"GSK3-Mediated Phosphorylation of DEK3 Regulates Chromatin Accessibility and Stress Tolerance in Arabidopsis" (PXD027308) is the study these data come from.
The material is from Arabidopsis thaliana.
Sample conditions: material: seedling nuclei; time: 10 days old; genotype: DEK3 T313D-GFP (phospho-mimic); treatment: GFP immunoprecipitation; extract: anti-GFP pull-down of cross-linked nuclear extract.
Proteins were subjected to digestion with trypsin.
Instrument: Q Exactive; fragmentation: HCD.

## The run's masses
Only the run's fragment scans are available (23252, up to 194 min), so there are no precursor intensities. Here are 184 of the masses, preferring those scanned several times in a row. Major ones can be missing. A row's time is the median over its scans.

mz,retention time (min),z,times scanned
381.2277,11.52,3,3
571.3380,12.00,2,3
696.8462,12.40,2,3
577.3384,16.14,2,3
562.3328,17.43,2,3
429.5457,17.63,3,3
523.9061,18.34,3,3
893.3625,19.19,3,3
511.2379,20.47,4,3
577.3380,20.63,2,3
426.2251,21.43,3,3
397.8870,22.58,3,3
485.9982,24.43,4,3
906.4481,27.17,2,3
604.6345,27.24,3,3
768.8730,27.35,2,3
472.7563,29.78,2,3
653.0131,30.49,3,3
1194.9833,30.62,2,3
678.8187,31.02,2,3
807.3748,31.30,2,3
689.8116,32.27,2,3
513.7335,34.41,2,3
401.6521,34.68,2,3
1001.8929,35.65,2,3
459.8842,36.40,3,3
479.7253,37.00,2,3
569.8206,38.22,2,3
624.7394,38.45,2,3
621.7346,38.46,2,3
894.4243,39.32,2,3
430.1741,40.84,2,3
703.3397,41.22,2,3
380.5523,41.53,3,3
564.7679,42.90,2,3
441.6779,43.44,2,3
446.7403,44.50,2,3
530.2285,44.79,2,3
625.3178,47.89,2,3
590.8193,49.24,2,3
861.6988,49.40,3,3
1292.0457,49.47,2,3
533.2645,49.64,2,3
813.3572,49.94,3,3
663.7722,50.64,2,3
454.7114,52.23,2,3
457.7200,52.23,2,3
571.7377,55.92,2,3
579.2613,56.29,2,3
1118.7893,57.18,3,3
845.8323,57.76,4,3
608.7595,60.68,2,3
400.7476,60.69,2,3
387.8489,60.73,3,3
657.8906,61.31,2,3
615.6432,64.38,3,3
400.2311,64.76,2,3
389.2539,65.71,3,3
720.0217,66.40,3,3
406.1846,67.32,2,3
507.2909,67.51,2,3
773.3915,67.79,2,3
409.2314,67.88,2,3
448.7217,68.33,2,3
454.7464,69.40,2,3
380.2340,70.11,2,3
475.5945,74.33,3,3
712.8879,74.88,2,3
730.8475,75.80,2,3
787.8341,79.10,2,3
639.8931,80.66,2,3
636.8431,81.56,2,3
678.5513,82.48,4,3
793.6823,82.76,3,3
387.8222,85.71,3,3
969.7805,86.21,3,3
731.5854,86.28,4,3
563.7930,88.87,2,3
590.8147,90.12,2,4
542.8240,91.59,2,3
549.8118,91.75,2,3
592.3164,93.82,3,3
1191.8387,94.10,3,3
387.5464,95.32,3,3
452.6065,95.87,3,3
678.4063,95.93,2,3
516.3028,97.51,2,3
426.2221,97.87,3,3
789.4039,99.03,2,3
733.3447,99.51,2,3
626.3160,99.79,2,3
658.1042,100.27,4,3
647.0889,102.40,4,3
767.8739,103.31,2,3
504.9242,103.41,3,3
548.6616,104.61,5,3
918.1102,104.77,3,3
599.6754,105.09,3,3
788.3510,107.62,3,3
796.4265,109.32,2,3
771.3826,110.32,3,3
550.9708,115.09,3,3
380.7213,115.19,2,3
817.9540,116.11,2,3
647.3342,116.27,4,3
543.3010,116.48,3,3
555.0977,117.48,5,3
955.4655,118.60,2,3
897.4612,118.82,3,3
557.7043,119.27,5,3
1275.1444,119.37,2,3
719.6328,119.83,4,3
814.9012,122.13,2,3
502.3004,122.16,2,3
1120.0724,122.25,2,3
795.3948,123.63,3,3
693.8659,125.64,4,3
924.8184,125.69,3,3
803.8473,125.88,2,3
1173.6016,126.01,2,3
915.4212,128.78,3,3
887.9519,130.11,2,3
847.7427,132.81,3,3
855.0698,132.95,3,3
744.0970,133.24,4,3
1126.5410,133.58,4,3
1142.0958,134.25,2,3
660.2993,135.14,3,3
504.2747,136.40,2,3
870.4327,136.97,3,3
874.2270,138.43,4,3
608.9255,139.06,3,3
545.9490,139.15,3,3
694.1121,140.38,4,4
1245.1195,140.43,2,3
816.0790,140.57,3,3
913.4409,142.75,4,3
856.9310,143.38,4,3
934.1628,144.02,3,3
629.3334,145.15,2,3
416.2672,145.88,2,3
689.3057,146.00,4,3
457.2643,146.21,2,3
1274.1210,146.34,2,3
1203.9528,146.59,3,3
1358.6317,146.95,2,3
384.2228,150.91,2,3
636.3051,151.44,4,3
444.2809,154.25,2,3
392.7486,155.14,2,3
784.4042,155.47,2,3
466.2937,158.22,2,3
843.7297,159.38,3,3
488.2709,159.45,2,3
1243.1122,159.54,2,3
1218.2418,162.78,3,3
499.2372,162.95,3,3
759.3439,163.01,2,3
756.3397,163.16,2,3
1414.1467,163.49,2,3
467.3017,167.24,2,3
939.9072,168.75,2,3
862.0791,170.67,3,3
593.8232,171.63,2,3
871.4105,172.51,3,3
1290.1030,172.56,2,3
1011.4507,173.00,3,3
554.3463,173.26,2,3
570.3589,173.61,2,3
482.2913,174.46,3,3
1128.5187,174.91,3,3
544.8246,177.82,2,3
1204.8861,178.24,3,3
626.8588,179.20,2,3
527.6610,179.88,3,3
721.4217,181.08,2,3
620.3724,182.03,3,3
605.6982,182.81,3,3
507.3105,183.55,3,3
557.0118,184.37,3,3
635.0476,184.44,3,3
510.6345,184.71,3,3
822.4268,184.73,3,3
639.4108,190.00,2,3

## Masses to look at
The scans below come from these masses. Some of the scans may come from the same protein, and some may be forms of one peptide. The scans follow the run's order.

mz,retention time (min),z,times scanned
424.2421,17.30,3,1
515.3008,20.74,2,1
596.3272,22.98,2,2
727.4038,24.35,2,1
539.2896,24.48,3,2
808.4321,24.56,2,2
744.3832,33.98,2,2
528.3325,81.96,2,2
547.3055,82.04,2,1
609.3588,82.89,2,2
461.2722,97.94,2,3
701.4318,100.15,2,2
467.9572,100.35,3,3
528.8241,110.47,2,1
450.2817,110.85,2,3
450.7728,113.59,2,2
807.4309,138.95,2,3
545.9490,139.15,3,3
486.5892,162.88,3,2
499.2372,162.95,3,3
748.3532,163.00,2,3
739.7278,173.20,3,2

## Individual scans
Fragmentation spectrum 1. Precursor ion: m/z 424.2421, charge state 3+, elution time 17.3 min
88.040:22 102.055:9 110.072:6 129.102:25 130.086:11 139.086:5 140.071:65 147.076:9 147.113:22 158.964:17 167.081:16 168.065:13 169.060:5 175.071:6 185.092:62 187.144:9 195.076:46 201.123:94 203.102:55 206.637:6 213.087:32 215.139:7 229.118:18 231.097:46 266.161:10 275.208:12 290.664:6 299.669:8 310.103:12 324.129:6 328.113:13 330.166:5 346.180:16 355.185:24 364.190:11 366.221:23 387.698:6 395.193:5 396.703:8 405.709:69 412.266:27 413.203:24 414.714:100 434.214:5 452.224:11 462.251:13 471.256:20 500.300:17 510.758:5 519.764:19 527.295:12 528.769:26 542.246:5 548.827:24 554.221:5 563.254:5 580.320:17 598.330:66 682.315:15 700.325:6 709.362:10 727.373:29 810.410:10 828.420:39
Peak annotations: 500.300 [y_8 2+], 548.827 [y_9 2+ +P], 366.221 [y_9 3+], 175.071 [b_2 +SS], 147.076 [a_2], 102.055 [imm(E)]
Best candidate: SSPPEKITQKR (0.60); or none of these (0.40)

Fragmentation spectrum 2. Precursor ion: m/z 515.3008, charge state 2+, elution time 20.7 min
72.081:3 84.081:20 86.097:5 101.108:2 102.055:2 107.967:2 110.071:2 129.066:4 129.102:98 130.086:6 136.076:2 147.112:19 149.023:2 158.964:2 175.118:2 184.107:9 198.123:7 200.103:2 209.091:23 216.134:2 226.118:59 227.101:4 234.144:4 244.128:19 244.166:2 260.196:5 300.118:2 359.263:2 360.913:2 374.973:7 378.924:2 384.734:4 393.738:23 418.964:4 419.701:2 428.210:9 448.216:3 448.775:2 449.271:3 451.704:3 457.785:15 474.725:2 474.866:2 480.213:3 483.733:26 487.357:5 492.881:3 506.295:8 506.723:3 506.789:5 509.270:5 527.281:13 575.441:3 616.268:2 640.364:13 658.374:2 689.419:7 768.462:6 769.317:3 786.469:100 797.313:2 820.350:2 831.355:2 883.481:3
Peak annotations: 147.112 [y_1 +K], 260.196 [y_2 +L], 359.263 [y_3 +V], 487.357 [y_4 +K], 689.419 [y_6 +SD], 786.469 [y_7 +P], 393.738 [y_7 2+], 457.785 [y_8 2+ +K], 244.128 [b_2 +DK], 428.210 [b_4 +PS], 883.481 [b_8], 129.102 [y_1-H2O], 130.086 [y_1-NH3], 768.462 [y_7-H2O], 384.734 [y_7-H2O 2+], 448.775 [y_8-H2O 2+], 449.271 [y_8-NH3 2+], 226.118 [b_2-H2O], 227.101 [b_2-NH3], 216.134 [a_2], 506.295 [prec-H2O 2+], 506.789 [prec-NH3 2+], 300.118 [int(PSD)], 527.281 [int(PSDKV)], 640.364 [int(PSDKVL)], 72.081 [imm(V)], 84.081 [imm(K-NH3)], 86.097 [imm(L/I)], 101.108 [imm(K)]
Best candidate: DKPSDKVLK (0.99)

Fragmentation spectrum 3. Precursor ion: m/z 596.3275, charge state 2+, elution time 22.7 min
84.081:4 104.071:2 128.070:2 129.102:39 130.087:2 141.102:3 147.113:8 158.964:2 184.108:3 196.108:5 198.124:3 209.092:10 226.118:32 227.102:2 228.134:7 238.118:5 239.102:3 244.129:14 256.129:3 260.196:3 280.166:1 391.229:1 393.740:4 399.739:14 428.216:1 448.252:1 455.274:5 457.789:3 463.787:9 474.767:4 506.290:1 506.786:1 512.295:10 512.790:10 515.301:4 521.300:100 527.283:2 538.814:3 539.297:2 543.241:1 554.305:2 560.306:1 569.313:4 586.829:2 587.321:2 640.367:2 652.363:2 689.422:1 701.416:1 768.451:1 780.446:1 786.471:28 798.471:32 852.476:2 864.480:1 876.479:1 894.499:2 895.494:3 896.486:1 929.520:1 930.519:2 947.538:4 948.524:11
Relative to scan 2, this peptide measures about 162.05 Da heavier. Shared peaks include that scan's b_2, b_4, y_1 and y_2. Shifted by that mass, divided by the ion's charge: that scan's y_7 to 948.524, y_7 2+ to 474.767, y_8 2+ to 538.814.
Peak annotations: 147.113 [y_1 +K], 260.196 [y_2 +L], 948.524 [y_7], 474.767 [y_7 2+], 538.814 [y_8 2+ +K], 244.129 [b_2 +DK], 428.216 [b_4 +PS], 543.241 [b_5 +D], 129.102 [y_1-H2O], 130.087 [y_1-NH3], 930.519 [y_7-H2O], 226.118 [b_2-H2O], 227.102 [b_2-NH3], 587.321 [prec-H2O 2+], 84.081 [imm(K-NH3)]
Best candidate: DKPSDK[Hex]VLK (0.90)

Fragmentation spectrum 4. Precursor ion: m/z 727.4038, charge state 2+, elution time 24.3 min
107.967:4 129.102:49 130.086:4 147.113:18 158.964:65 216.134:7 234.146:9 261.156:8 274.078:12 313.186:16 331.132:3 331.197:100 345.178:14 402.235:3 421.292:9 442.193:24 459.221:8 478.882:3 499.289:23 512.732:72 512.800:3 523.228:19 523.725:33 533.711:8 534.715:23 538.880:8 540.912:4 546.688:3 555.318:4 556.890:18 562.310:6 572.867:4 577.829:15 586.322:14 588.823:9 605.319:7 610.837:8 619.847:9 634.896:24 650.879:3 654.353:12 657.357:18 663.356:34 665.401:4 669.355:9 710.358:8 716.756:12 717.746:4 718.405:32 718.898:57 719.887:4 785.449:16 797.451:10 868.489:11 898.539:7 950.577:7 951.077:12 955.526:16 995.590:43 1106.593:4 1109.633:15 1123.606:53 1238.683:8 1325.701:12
Peak annotations: 147.113 [y_1 +K], 234.146 [y_2 +S], 331.197 [y_3 +P], 402.235 [y_4 +A], 499.289 [y_5 +P], 586.322 [y_6 +S], 657.357 [y_7 +A], 785.449 [y_8 +K], 898.539 [y_9 +I], 995.590 [y_10 +P], 1109.633 [y_11 +N], 555.318 [y_11 2+], 1238.683 [y_12 +E], 619.847 [y_12 2+], 1325.701 [y_13 +S], 663.356 [y_13 2+], 216.134 [b_2 +KS], 345.178 [b_3 +E], 459.221 [b_4 +N], 669.355 [b_6 +PI], 797.451 [b_7 +K], 868.489 [b_8 +A], 955.526 [b_9 +S], 1123.606 [b_11 +PA], 562.310 [b_11 2+], 610.837 [b_12 2+ +P], 654.353 [b_13 2+ +S], 129.102 [y_1-H2O], 130.086 [y_1-NH3], 313.186 [y_3-H2O], 442.193 [b_4-NH3], 1106.593 [b_11-NH3], 718.405 [prec-H2O 2+], 718.898 [prec-NH3 2+]
Best candidate: KSENPIKASPAPSK (0.99)

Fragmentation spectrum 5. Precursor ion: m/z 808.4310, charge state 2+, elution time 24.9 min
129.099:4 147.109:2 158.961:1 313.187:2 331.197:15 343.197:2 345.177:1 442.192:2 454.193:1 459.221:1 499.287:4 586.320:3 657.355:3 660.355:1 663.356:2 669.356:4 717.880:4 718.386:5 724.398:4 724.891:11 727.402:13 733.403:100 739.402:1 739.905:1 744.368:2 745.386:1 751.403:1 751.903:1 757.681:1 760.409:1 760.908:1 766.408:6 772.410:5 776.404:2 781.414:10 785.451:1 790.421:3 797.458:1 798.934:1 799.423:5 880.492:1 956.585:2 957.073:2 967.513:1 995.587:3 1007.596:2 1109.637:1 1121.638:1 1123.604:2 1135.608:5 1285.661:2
Relative to scan 4, this peptide measures about 162.05 Da heavier. Shared peaks include scan 4's y_3, y_5, y_6, y_7, y_8, y_10, y_11 and y_13 2+. Moved by the same mass: scan 4's b_11 to 1285.661.
Peak annotations: 331.197 [y_3 +PSK], 499.287 [y_5 +PA], 586.320 [y_6 +S], 657.355 [y_7 +A], 785.451 [y_8 +K], 995.587 [y_10 +PI], 1109.637 [y_11 +N], 663.356 [y_13 2+ +SE], 1285.661 [b_11], 313.187 [y_3-H2O], 799.423 [prec-H2O 2+]
Best candidate: K[Hex]SENPIKASPAPSK (0.50); or KSENPIK[Hex]ASPAPSK (0.35)
The peaks do not settle the modification site.

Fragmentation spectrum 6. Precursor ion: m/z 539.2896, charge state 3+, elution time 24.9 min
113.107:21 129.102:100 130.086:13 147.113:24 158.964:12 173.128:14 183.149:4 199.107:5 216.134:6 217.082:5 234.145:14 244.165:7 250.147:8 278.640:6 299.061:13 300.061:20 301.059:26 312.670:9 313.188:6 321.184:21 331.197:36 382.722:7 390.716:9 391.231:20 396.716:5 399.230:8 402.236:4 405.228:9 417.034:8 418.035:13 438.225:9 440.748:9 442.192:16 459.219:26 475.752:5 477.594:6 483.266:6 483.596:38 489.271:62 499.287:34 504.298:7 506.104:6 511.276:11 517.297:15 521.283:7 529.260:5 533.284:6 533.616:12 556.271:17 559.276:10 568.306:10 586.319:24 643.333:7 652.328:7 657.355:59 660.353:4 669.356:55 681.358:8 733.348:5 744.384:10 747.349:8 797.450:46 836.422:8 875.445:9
Against scan 4, the neutral mass is about 162.05 Da heavier. Recurring here: scan 4's b_6, y_1, y_2, y_3, y_4, y_5, y_6 and y_7. Moved by the same mass, divided by the ion's charge: scan 4's b_11 2+ to 643.333, y_13 2+ to 744.384.
Peak annotations: 147.113 [y_1 +K], 234.145 [y_2 +S], 331.197 [y_3 +P], 402.236 [y_4 +A], 499.287 [y_5 +P], 250.147 [y_5 2+], 586.319 [y_6 +S], 657.355 [y_7 +A], 744.384 [y_13 2+], 216.134 [b_2 +KS], 459.219 [b_4 +EN], 556.271 [b_5 +P], 278.640 [b_5 2+], 669.356 [b_6 +I], 643.333 [b_11 2+], 129.102 [y_1-H2O], 130.086 [y_1-NH3], 313.188 [y_3-H2O], 568.306 [y_6-H2O], 199.107 [b_2-NH3], 442.192 [b_4-NH3], 652.328 [b_6-NH3], 533.284 [prec-H2O 3+], 533.616 [prec-NH3 3+]
Best candidate: KSENPIK[Hex]ASPAPSK (0.90)

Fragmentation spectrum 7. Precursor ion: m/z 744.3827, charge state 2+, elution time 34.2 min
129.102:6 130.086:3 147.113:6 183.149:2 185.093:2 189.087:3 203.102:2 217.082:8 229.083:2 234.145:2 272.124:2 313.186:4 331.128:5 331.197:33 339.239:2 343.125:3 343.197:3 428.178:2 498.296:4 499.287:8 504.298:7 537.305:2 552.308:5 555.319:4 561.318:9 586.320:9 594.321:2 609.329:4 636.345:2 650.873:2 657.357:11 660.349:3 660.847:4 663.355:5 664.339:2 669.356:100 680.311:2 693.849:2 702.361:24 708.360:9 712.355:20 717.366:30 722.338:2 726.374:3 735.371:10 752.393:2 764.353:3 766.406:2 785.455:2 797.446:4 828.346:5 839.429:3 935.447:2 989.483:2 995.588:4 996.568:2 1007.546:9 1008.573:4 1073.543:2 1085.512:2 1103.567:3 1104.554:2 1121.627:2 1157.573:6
Peak annotations: no assignments
Best candidate: none found

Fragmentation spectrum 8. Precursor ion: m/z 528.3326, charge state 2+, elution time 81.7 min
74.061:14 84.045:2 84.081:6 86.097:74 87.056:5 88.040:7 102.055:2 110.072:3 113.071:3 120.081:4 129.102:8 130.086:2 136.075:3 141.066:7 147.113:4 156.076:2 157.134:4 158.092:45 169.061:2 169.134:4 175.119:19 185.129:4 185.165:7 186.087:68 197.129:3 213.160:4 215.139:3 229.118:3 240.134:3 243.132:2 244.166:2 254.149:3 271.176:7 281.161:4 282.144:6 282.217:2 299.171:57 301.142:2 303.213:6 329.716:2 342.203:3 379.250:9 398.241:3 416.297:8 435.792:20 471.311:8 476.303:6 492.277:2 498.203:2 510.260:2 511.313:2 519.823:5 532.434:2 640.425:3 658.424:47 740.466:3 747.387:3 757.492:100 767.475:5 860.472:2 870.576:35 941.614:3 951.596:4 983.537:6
Peak annotations: 175.119 [y_1 +R], 303.213 [y_2 +K], 416.297 [y_3 +L], 658.424 [y_5 +EI], 329.716 [y_5 2+], 757.492 [y_6 +V], 379.250 [y_6 2+], 870.576 [y_7 +I], 435.792 [y_7 2+], 941.614 [y_8 +A], 471.311 [y_8 2+], 186.087 [b_2 +NA], 299.171 [b_3 +I], 398.241 [b_4 +V], 740.466 [y_6-NH3], 169.061 [b_2-NH3], 281.161 [b_3-H2O], 282.144 [b_3-NH3], 510.260 [b_5-NH3], 87.056 [a_1], 158.092 [a_2], 271.176 [a_3], 519.823 [prec-NH3 2+], 157.134 [int(AI-CO)], 185.129 [int(AI)], 185.165 [int(IV-CO)], 213.160 [int(IV)], 215.139 [int(EI-CO)], 229.118 [int(VE)], 243.132 [int(EI)], 342.203 [int(IVE)], 84.045 [imm(E-H2O)], 84.081 [imm(K-NH3)], 86.097 [imm(L/I)], 102.055 [imm(E)]
Best candidate: NAIVEILKR (0.99)

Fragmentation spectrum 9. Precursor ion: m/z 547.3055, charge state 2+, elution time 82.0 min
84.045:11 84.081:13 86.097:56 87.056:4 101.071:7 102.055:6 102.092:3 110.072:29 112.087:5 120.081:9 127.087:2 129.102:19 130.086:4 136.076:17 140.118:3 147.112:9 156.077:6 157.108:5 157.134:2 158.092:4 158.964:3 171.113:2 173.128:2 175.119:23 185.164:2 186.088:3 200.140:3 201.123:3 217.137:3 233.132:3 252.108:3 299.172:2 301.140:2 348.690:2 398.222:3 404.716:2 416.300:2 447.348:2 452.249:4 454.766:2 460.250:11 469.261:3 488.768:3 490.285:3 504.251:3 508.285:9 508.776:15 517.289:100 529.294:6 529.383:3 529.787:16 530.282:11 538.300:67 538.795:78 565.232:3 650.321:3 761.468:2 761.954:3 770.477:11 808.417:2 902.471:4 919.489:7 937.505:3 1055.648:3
Against scan 8, this peptide measures about 37.95 Da heavier. Shared peaks include that scan's b_2, b_3, y_1 and y_3. Moved by the same mass, divided by the ion's charge: that scan's y_5 2+ to 348.690, y_6 2+ to 398.222, y_7 2+ to 454.766, y_8 2+ to 490.285.
Peak annotations: 175.119 [y_1 +R], 416.300 [y_3 +LK], 529.383 [y_4 +I], 348.690 [y_5 2+ +E[Cation:Ca]], 398.222 [y_6 2+ +V], 454.766 [y_7 2+ +I], 490.285 [y_8 2+ +A], 186.088 [b_2 +NA], 299.172 [b_3 +I], 565.232 [b_5 +VE[Cation:Ca]], 919.489 [b_8 +ILK], 460.250 [b_8 2+], 157.108 [y_1-H2O], 902.471 [b_8-NH3], 87.056 [a_1], 158.092 [a_2], 538.300 [prec-H2O 2+], 538.795 [prec-NH3 2+], 84.081 [imm(K-NH3)], 86.097 [imm(L/I)], 112.087 [imm(R-NH3)]
Best candidate: NAIVEILKR + a calcium ion in place of two protons (+37.947 Da) (site open) (0.75); or none of these (0.25)

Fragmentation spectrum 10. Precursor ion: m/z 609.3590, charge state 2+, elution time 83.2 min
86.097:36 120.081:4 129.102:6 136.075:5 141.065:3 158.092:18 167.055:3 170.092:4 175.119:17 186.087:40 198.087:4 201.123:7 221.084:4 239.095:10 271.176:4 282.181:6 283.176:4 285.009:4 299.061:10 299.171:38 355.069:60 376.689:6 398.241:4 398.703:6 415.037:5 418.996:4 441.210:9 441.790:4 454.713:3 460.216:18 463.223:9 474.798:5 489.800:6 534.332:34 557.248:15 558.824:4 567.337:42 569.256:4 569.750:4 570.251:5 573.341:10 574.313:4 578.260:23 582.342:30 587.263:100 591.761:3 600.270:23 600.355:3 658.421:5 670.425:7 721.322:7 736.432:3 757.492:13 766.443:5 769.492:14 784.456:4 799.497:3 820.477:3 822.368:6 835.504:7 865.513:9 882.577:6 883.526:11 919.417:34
Against scan 8, the neutral mass is about 162.05 Da heavier. The peaks in common include scan 8's b_2, b_3, b_4 and y_1. Moved by the same mass: scan 8's y_5 to 820.477.
Peak annotations: 175.119 [y_1 +R], 820.477 [y_5], 186.087 [b_2 +NA], 299.171 [b_3 +I], 398.241 [b_4 +V], 158.092 [a_2], 271.176 [a_3], 600.355 [prec-H2O 2+], 86.097 [imm(L/I)]
Best candidate: NAIVEILK[Hex]R (0.85); or none of these (0.15)

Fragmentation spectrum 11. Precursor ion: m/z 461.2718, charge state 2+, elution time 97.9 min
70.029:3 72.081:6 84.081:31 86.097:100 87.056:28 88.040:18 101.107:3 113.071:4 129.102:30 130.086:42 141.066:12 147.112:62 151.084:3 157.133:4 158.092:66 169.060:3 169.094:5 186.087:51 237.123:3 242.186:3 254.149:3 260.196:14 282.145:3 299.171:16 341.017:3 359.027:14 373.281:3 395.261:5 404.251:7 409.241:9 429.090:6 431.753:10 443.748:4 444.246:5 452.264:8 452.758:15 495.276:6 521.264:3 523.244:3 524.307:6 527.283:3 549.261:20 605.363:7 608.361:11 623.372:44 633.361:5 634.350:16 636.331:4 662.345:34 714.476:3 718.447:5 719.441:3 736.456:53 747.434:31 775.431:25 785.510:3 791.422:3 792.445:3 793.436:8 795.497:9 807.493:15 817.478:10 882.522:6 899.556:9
Against scan 8, this peptide measures about 134.12 Da lighter. Shared peaks include scan 8's b_2 and b_3. Moved by the same mass, divided by the ion's charge: that scan's y_5 to 524.307 (y_4 here), y_6 to 623.372 (y_5 here), y_7 to 736.456 (y_6 here), y_8 to 807.493 (y_7 here), y_8 2+ to 404.251 (y_7 2+ here).
Peak annotations: 147.112 [y_1 +K], 260.196 [y_2 +L], 373.281 [y_3 +I], 524.307 [y_4 +E[Cation:Na]], 623.372 [y_5 +V], 736.456 [y_6 +I], 807.493 [y_7 +A], 404.251 [y_7 2+], 186.087 [b_2 +NA], 299.171 [b_3 +I], 549.261 [b_5 +VE[Cation:Na]], 662.345 [b_6 +I], 775.431 [b_7 +L], 129.102 [y_1-H2O], 130.086 [y_1-NH3], 242.186 [y_2-H2O], 605.363 [y_5-H2O], 718.447 [y_6-H2O], 169.060 [b_2-NH3], 282.145 [b_3-NH3], 87.056 [a_1], 158.092 [a_2], 634.350 [a_6], 747.434 [a_7], 452.264 [prec-H2O 2+], 452.758 [prec-NH3 2+], 72.081 [imm(V)], 84.081 [imm(K-NH3)], 86.097 [imm(L/I)], 101.107 [imm(K)]
Best candidate: NAIVEILK, carrying a sodium ion in place of a proton (+21.982 Da) at an undetermined site (0.90)

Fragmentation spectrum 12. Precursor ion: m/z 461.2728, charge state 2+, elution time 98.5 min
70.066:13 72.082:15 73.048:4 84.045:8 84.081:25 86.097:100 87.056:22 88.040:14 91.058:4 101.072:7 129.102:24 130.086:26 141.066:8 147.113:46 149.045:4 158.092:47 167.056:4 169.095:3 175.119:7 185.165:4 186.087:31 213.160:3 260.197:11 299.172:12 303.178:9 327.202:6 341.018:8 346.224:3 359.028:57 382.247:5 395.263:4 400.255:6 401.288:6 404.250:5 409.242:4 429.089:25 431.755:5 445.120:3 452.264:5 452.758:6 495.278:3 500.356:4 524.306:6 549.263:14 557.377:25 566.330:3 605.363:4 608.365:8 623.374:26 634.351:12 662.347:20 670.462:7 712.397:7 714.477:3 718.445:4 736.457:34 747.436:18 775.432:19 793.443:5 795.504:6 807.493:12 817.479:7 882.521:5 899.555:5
The same precursor as scan 11. The peaks in common include that scan's b_7, y_1, y_2, y_4, y_5, y_6, y_7 and y_7 2+.
Peak annotations: 147.113 [y_1 +K], 260.197 [y_2 +L], 524.306 [y_4 +E[Cation:Na]I], 623.374 [y_5 +V], 736.457 [y_6 +I], 807.493 [y_7 +A], 404.250 [y_7 2+], 186.087 [b_2 +NA], 299.172 [b_3 +I], 549.263 [b_5 +VE[Cation:Na]], 662.347 [b_6 +I], 775.432 [b_7 +L], 129.102 [y_1-H2O], 130.086 [y_1-NH3], 605.363 [y_5-H2O], 718.445 [y_6-H2O], 87.056 [a_1], 158.092 [a_2], 634.351 [a_6], 747.436 [a_7], 452.264 [prec-H2O 2+], 452.758 [prec-NH3 2+], 185.165 [int(IV-CO)], 213.160 [int(IV)], 72.082 [imm(V)], 84.081 [imm(K-NH3)], 86.097 [imm(L/I)]
Best candidate: NAIVEILK plus a sodium ion in place of a proton (+21.982 Da), site not determined (0.90)

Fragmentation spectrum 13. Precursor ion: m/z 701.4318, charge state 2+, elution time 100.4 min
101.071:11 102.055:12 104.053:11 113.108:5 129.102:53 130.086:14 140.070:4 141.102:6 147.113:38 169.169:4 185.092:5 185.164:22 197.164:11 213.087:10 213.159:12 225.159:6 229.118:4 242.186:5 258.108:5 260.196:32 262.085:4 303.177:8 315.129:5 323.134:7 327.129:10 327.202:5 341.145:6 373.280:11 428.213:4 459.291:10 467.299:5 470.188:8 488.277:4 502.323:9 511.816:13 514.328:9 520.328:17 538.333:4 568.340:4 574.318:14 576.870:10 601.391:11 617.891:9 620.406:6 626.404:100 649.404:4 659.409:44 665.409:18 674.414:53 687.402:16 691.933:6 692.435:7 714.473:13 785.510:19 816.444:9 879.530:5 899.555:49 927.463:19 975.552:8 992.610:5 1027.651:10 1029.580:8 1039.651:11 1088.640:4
Against scan 12, this peptide measures about 480.32 Da heavier. The peaks in common include that scan's y_1 and y_2. Moved by the same mass: scan 12's b_5 to 1029.580 (b_8 here).
Peak annotations: 147.113 [y_1 +K], 260.196 [y_2 +L], 373.280 [y_3 +I], 502.323 [y_4 +E], 601.391 [y_5 +V], 714.473 [y_6 +I], 785.510 [y_7 +A], 899.555 [y_8 +N], 213.159 [b_2 +VL], 1029.580 [b_8], 129.102 [y_1-H2O], 130.086 [y_1-NH3], 242.186 [y_2-H2O], 185.164 [a_2], 102.055 [imm(E)]
Best candidate: VLK[Hex]NAIVEILK (0.80); or none of these (0.20)

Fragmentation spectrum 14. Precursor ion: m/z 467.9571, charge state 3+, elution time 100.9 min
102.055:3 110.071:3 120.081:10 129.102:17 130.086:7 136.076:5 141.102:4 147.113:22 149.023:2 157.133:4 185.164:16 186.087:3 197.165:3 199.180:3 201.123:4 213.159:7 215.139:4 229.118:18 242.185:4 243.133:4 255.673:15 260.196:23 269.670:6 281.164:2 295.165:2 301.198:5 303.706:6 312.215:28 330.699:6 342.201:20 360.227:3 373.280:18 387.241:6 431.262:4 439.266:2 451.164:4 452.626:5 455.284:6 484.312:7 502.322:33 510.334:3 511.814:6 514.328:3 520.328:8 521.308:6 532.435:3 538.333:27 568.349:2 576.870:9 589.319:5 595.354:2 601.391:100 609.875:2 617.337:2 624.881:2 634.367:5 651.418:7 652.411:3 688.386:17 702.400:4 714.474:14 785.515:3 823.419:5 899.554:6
Compared with scan 11, the neutral mass is about 480.32 Da heavier. The peaks in common include scan 11's y_1, y_2 and y_3.
Peak annotations: 147.113 [y_1 +K], 260.196 [y_2 +L], 373.280 [y_3 +I], 502.322 [y_4 +E], 601.391 [y_5 +V], 301.198 [y_5 2+], 714.474 [y_6 +I], 785.515 [y_7 +A], 899.554 [y_8 +N], 595.354 [y_9 2+ +K[Hex]], 213.159 [b_2 +VL], 688.386 [b_5 +K[Hex]NA], 129.102 [y_1-H2O], 130.086 [y_1-NH3], 242.185 [y_2-H2O], 484.312 [y_4-H2O], 185.164 [a_2], 186.087 [int(NA)], 201.123 [int(VE-CO)], 215.139 [int(EI-CO)], 229.118 [int(VE)], 243.133 [int(EI)], 342.201 [int(IVE)], 455.284 [int(IVEI)], 589.319 [int(LK[Hex]NA)], 102.055 [imm(E)]
Best candidate: VLK[Hex]NAIVEILK (0.90)

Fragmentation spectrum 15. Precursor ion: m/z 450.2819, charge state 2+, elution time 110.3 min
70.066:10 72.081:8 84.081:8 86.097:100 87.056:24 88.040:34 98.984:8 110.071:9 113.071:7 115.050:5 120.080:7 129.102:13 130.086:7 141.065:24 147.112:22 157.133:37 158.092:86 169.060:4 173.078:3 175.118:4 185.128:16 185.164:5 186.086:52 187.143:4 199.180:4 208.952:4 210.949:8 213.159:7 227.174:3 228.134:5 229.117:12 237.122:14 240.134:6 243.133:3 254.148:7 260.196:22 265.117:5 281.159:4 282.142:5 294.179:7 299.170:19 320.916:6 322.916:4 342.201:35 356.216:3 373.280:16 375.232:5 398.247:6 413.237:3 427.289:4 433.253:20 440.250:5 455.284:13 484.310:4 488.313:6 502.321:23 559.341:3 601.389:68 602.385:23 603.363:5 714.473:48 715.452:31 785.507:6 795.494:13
Against scan 11, the neutral mass is about 21.98 Da lighter. The peaks in common include scan 11's b_2, b_3, y_1, y_2 and y_3. Moved by the same mass: scan 11's y_4 to 502.321, y_5 to 601.389, y_6 to 714.473, y_7 to 785.507.
Peak annotations: 147.112 [y_1 +K], 260.196 [y_2 +L], 373.280 [y_3 +I], 502.321 [y_4 +E], 601.389 [y_5 +V], 714.473 [y_6 +I], 785.507 [y_7 +A], 186.086 [b_2 +NA], 299.170 [b_3 +I], 129.102 [y_1-H2O], 130.086 [y_1-NH3], 484.310 [y_4-H2O], 169.060 [b_2-NH3], 281.159 [b_3-H2O], 282.142 [b_3-NH3], 87.056 [a_1], 158.092 [a_2], 157.133 [int(AI-CO)], 185.128 [int(AI)], 185.164 [int(IV-CO)], 199.180 [int(IL-CO)], 213.159 [int(IV)], 227.174 [int(IL)], 229.117 [int(VE)], 243.133 [int(EI)], 342.201 [int(IVE)], 356.216 [int(EIL)], 413.237 [int(AIVE)], 455.284 [int(IVEI)], 72.081 [imm(V)], 84.081 [imm(K-NH3)], 86.097 [imm(L/I)]
Best candidate: NAIVEILK (0.99)

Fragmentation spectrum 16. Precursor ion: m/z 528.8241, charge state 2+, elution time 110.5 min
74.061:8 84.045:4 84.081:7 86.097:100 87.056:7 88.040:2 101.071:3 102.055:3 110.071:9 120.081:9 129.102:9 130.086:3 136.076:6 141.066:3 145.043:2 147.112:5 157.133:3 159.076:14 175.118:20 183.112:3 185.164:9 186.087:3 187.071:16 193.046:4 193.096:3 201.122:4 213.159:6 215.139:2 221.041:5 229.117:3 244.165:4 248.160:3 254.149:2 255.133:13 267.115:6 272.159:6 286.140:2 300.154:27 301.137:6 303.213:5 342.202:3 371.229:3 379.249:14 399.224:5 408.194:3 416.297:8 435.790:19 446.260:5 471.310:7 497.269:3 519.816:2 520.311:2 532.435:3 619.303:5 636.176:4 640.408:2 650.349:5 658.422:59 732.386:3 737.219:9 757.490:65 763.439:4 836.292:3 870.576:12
Relative to scan 8, this peptide measures about 0.98 Da heavier. The peaks in common include scan 8's y_2, y_3, y_5, y_6, y_6 2+, y_7, y_7 2+ and y_8 2+. Moved by the same mass: scan 8's b_2 to 187.071, b_3 to 300.154, b_4 to 399.224.
Peak annotations: 175.118 [y_1 +R], 303.213 [y_2 +K], 416.297 [y_3 +L], 658.422 [y_5 +EI], 757.490 [y_6 +V], 379.249 [y_6 2+], 870.576 [y_7 +I], 435.790 [y_7 2+], 471.310 [y_8 2+ +A], 187.071 [b_2 +N[Deamidated]A], 300.154 [b_3 +I], 399.224 [b_4 +V], 640.408 [y_5-H2O], 88.040 [a_1], 159.076 [a_2], 272.159 [a_3], 371.229 [a_4], 519.816 [prec-H2O 2+], 520.311 [prec-NH3 2+], 185.164 [int(IV-CO)], 201.122 [int(VE-CO)], 213.159 [int(IV)], 229.117 [int(VE)], 342.202 [int(IVE)], 84.045 [imm(E-H2O)], 84.081 [imm(K-NH3)], 86.097 [imm(L/I)], 102.055 [imm(E)]
Best candidate: N[Deamidated]AIVEILKR (0.99)

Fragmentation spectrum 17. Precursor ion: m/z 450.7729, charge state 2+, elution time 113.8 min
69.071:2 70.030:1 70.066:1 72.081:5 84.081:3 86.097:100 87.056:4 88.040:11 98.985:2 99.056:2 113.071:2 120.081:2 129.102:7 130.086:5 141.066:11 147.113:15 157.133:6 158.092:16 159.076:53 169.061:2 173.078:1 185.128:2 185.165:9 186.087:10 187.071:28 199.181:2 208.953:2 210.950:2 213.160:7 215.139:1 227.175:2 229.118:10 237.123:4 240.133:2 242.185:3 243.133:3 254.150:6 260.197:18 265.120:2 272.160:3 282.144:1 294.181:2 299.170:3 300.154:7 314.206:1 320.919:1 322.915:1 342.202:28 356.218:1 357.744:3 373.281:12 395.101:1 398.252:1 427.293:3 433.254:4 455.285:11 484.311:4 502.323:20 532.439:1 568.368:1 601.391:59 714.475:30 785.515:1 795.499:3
Compared with scan 15, this peptide measures about 0.98 Da heavier. Recurring here: scan 15's y_1, y_2, y_3, y_4, y_5, y_6 and y_7. Shifted by that mass: scan 15's b_2 to 187.071, b_3 to 300.154.
Peak annotations: 147.113 [y_1 +K], 260.197 [y_2 +L], 373.281 [y_3 +I], 502.323 [y_4 +E], 601.391 [y_5 +V], 714.475 [y_6 +I], 357.744 [y_6 2+], 785.515 [y_7 +A], 187.071 [b_2 +N[Deamidated]A], 300.154 [b_3 +I], 129.102 [y_1-H2O], 130.086 [y_1-NH3], 242.185 [y_2-H2O], 484.311 [y_4-H2O], 169.061 [b_2-H2O], 282.144 [b_3-H2O], 88.040 [a_1], 159.076 [a_2], 272.160 [a_3], 157.133 [int(AI-CO)], 185.128 [int(AI)], 185.165 [int(IV-CO)], 199.181 [int(IL-CO)], 213.160 [int(IV)], 215.139 [int(EI-CO)], 227.175 [int(IL)], 229.118 [int(VE)], 243.133 [int(EI)], 342.202 [int(IVE)], 356.218 [int(EIL)], 455.285 [int(IVEI)], 72.081 [imm(V)], 84.081 [imm(K-NH3)], 86.097 [imm(L/I)]
Best candidate: N[Deamidated]AIVEILK (0.99)

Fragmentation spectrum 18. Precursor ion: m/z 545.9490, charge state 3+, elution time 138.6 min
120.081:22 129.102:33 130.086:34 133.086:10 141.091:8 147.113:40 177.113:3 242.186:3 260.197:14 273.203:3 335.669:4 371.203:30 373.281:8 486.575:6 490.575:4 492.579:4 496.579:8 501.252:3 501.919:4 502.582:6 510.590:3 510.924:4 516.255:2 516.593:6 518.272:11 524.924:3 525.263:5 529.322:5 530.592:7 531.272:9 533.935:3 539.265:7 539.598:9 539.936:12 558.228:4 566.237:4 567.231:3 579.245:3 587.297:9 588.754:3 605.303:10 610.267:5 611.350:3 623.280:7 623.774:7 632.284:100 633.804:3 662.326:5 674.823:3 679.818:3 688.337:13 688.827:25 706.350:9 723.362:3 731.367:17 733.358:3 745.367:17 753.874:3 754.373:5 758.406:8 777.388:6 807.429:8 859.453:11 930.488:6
Peak annotations: 147.113 [y_1 +K], 260.197 [y_2 +L], 373.281 [y_3 +I], 758.406 [y_6 +FTD[Cation:Na]], 859.453 [y_7 +T], 930.488 [y_8 +A], 371.203 [b_3 +RVD], 518.272 [b_4 +F], 605.303 [b_5 +S], 706.350 [b_6 +T], 777.388 [b_7 +A], 632.284 [b_11 2+], 688.827 [b_12 2+ +I], 745.367 [b_13 2+ +L], 129.102 [y_1-H2O], 130.086 [y_1-NH3], 242.186 [y_2-H2O], 731.367 [y_13-H2O 2+], 120.081 [b_2-NH3 2+], 587.297 [b_5-H2O], 688.337 [b_6-H2O], 623.280 [b_11-H2O 2+], 623.774 [b_11-NH3 2+], 679.818 [b_12-H2O 2+]
Best candidate: RVDFSTATFTDILK + a sodium ion in place of a proton (+21.982 Da) (site open) (0.90)

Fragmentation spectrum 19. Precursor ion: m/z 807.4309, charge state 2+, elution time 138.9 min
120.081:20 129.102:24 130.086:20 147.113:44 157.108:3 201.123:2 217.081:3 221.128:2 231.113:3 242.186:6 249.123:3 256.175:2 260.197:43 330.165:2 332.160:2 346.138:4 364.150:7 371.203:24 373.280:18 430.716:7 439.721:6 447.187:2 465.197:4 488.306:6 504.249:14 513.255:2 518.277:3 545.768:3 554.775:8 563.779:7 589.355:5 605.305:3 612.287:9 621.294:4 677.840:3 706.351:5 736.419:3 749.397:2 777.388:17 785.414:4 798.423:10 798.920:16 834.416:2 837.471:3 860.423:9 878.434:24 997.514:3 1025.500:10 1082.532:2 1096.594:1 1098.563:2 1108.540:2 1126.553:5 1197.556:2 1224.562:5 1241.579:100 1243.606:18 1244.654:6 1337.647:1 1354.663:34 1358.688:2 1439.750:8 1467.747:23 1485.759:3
Against scan 18, the neutral mass is about 21.98 Da lighter. Shared peaks include that scan's b_3, b_5, b_6, b_7, y_1, y_2 and y_3. Shifted by that mass, divided by the ion's charge: scan 18's b_11 2+ to 621.294, b_12 2+ to 677.840, y_6 to 736.419, y_7 to 837.471.
Peak annotations: 147.113 [y_1 +K], 260.197 [y_2 +L], 373.280 [y_3 +I], 488.306 [y_4 +D], 589.355 [y_5 +T], 736.419 [y_6 +F], 837.471 [y_7 +T], 1096.594 [y_10 +STA], 1358.688 [y_12 +DF], 256.175 [b_2 +RV], 371.203 [b_3 +D], 605.305 [b_5 +FS], 706.351 [b_6 +T], 777.388 [b_7 +A], 878.434 [b_8 +T], 439.721 [b_8 2+], 1025.500 [b_9 +F], 513.255 [b_9 2+], 1126.553 [b_10 +T], 563.779 [b_10 2+], 1241.579 [b_11 +D], 621.294 [b_11 2+], 1354.663 [b_12 +I], 677.840 [b_12 2+], 1467.747 [b_13 +L], 129.102 [y_1-H2O], 130.086 [y_1-NH3], 242.186 [y_2-H2O], 1439.750 [y_13-H2O], 860.423 [b_8-H2O], 430.716 [b_8-H2O 2+], 504.249 [b_9-H2O 2+], 1108.540 [b_10-H2O], 554.775 [b_10-H2O 2+], 1224.562 [b_11-NH3], 612.287 [b_11-H2O 2+], 1337.647 [b_12-NH3], 749.397 [a_7], 997.514 [a_9], 1098.563 [a_10], 798.423 [prec-H2O 2+], 798.920 [prec-NH3 2+], 217.081 [int(TD)], 221.128 [int(TF-CO)], 231.113 [int(TF-H2O)], 249.123 [int(TF)], 330.165 [int(TDI)], 346.138 [int(FTD-H2O)], 364.150 [int(FTD)], 465.197 [int(TFTD)], 120.081 [imm(F)]
Best candidate: RVDFSTATFTDILK (0.99)

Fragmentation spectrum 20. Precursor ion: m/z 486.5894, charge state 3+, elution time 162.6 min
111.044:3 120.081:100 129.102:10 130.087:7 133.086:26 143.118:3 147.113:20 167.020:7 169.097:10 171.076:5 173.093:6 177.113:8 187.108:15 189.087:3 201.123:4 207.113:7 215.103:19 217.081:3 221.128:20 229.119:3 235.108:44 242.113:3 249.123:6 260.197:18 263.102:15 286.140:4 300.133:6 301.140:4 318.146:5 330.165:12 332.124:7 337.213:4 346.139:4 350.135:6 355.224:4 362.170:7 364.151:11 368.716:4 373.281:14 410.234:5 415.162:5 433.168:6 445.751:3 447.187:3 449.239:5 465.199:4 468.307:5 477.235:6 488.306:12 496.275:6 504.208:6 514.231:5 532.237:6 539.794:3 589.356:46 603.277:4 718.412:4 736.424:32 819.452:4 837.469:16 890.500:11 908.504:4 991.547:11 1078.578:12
Compared with scan 19, this peptide measures about 156.10 Da lighter. The peaks in common include that scan's y_1, y_2, y_3, y_4, y_5, y_6 and y_7. Shifted by that mass: scan 19's b_3 to 215.103 (b_2 here).
Peak annotations: 147.113 [y_1 +K], 260.197 [y_2 +L], 373.281 [y_3 +I], 488.306 [y_4 +D], 589.356 [y_5 +T], 736.424 [y_6 +F], 368.716 [y_6 2+], 837.469 [y_7 +T], 908.504 [y_8 +A], 215.103 [b_2 +VD], 362.170 [b_3 +F], 129.102 [y_1-H2O], 130.087 [y_1-NH3], 718.412 [y_6-H2O], 410.234 [y_7-H2O 2+], 890.500 [y_8-H2O], 445.751 [y_8-H2O 2+], 991.547 [y_9-H2O], 496.275 [y_9-H2O 2+], 1078.578 [y_10-H2O], 539.794 [y_10-H2O 2+], 532.237 [b_5-H2O], 603.277 [b_6-H2O], 187.108 [a_2], 171.076 [int(ST-H2O)], 173.093 [int(TA)], 189.087 [int(ST)], 201.123 [int(DI-CO)], 207.113 [int(FS-CO)], 217.081 [int(TD)], 221.128 [int(TF-CO)], 229.119 [int(DI)], 235.108 [int(FS)], 249.123 [int(TF)], 263.102 [int(DF)], 330.165 [int(TDI)], 332.124 [int(DFS-H2O)], 346.139 [int(FTD-H2O)], 350.135 [int(DFS)], 364.151 [int(FTD)], 465.199 [int(TFTD)], 477.235 [int(FTDI)], 120.081 [imm(F)]
Best candidate: VDFSTATFTDILK (0.99)

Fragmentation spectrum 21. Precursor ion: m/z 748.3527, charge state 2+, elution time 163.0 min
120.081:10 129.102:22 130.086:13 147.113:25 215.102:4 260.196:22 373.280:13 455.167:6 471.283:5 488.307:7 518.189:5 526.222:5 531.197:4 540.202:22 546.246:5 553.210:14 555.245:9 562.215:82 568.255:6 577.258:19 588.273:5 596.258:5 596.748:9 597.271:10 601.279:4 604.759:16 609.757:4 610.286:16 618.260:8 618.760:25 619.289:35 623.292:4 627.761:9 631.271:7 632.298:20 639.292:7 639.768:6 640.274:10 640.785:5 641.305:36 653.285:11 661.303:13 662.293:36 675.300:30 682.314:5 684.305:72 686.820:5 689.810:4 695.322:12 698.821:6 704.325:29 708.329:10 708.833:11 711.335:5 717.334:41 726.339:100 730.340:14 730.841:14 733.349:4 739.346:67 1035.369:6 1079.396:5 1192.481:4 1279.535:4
Peak annotations: no assignments
Best candidate: not identified

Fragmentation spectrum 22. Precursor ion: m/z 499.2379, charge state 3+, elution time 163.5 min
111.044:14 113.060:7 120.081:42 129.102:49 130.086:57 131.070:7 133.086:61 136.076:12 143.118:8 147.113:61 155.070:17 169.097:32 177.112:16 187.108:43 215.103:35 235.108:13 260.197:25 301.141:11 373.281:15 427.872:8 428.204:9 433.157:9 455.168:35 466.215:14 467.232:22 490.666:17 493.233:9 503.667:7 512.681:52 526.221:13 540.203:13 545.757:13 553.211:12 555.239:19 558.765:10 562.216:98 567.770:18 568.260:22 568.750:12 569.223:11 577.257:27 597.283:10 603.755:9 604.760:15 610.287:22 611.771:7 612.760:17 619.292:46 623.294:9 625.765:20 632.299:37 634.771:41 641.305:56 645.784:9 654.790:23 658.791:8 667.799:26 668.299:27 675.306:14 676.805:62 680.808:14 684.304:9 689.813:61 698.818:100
Compared with scan 20, this peptide measures about 37.95 Da heavier. The peaks in common include that scan's b_2, y_1, y_2 and y_3.
Peak annotations: 147.113 [y_1 +K], 260.197 [y_2 +L], 373.281 [y_3 +I], 567.770 [y_10 2+], 641.305 [y_11 2+ +F], 427.872 [y_11 3+], 698.818 [y_12 2+ +D], 466.215 [y_12 3+], 215.103 [b_2 +VD], 129.102 [y_1-H2O], 130.086 [y_1-NH3], 558.765 [y_10-H2O 2+], 632.299 [y_11-H2O 2+], 689.813 [y_12-H2O 2+], 187.108 [a_2], 493.233 [prec-H2O 3+], 120.081 [imm(F)], 428.204 [y_11 3+ M+1]
Best candidate: VDFSTATFTDILK and a calcium ion in place of two protons (+37.947 Da), position not fixed by the fragments (0.90)

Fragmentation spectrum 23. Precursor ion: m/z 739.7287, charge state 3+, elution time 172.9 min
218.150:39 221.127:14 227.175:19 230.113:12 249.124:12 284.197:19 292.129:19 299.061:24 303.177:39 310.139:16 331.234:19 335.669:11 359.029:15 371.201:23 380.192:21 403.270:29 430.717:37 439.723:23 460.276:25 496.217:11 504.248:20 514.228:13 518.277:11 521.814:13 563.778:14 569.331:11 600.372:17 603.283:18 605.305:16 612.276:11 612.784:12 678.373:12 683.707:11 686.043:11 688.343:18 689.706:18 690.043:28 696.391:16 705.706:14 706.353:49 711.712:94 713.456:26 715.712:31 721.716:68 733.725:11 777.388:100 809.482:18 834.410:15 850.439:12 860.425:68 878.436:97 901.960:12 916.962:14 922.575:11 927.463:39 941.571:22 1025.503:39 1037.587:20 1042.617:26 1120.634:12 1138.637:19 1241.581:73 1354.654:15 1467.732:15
Against scan 19, this peptide measures about 603.32 Da heavier. The peaks in common include scan 19's b_7, b_8, b_8 2+, b_9, b_10 2+, b_11, b_12 and b_13.
Peak annotations: 218.150 [y_2 +AK], 331.234 [y_3 +L], 460.276 [y_4 +E], 371.201 [b_3 +RVD], 518.277 [b_4 +F], 605.305 [b_5 +S], 706.353 [b_6 +T], 777.388 [b_7 +A], 878.436 [b_8 +T], 439.723 [b_8 2+], 1025.503 [b_9 +F], 563.778 [b_10 2+ +T], 1241.581 [b_11 +D], 1354.654 [b_12 +I], 1467.732 [b_13 +L], 688.343 [b_6-H2O], 380.192 [b_7-H2O 2+], 860.425 [b_8-H2O], 430.717 [b_8-H2O 2+], 504.248 [b_9-H2O 2+], 612.784 [b_11-NH3 2+], 850.439 [a_8], 733.725 [prec-H2O 3+], 221.127 [int(TF-CO)], 227.175 [int(IL)], 249.124 [int(TF)]
Best candidate: RVDFSTATFTDILK[Hex]ELAK (0.90)

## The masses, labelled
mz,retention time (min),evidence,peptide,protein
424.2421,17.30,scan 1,SSPPEKITQKR (uncertain),"DEK3, if the peptide is right"
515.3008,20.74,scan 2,DKPSDKVLK,DEK3
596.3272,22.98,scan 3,DKPSDK[Hex]VLK,DEK3
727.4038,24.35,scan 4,KSENPIKASPAPSK,DEK3
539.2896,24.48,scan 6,KSENPIK[Hex]ASPAPSK,DEK3
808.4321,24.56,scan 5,K[Hex]SENPIKASPAPSK (site uncertain),DEK3
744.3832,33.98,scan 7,unlabelled,-
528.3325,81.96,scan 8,NAIVEILKR,DEK3
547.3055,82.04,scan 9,"NAIVEILKR and a calcium ion in place of two protons (+37.947 Da), position not fixed by the fragments (uncertain)","DEK3, if the peptide is right"
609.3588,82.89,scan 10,NAIVEILK[Hex]R,DEK3
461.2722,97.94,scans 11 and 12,"NAIVEILK and a sodium ion in place of a proton (+21.982 Da), position not fixed by the fragments",DEK3
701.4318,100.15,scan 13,VLK[Hex]NAIVEILK (uncertain),"DEK3, if the peptide is right"
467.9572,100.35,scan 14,VLK[Hex]NAIVEILK,DEK3
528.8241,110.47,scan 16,N[Deamidated]AIVEILKR,DEK3
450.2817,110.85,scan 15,NAIVEILK,DEK3
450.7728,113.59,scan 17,N[Deamidated]AIVEILK,DEK3
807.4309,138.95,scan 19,RVDFSTATFTDILK,DEK3
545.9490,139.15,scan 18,RVDFSTATFTDILK with a sodium ion in place of a proton (+21.982 Da); the site is not settled,DEK3
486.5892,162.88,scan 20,VDFSTATFTDILK,DEK3
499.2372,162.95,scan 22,VDFSTATFTDILK with a calcium ion in place of two protons (+37.947 Da); the site is not settled,DEK3
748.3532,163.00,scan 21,unlabelled,-
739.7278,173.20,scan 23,RVDFSTATFTDILK[Hex]ELAK,DEK3

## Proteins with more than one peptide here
- Scans 2, 3, 4, 5, 6, 8, 10, 11, 12, 14, 15, 16, 17, 18, 19, 20, 22 and 23: 8 peptides of DEK domain-containing chromatin-associated protein 3 (DEK3, Q9SUA1). These scans cover residues 646-659 and 675-709 of its 763 residues. Scans 1, 9 and 13 may belong here too.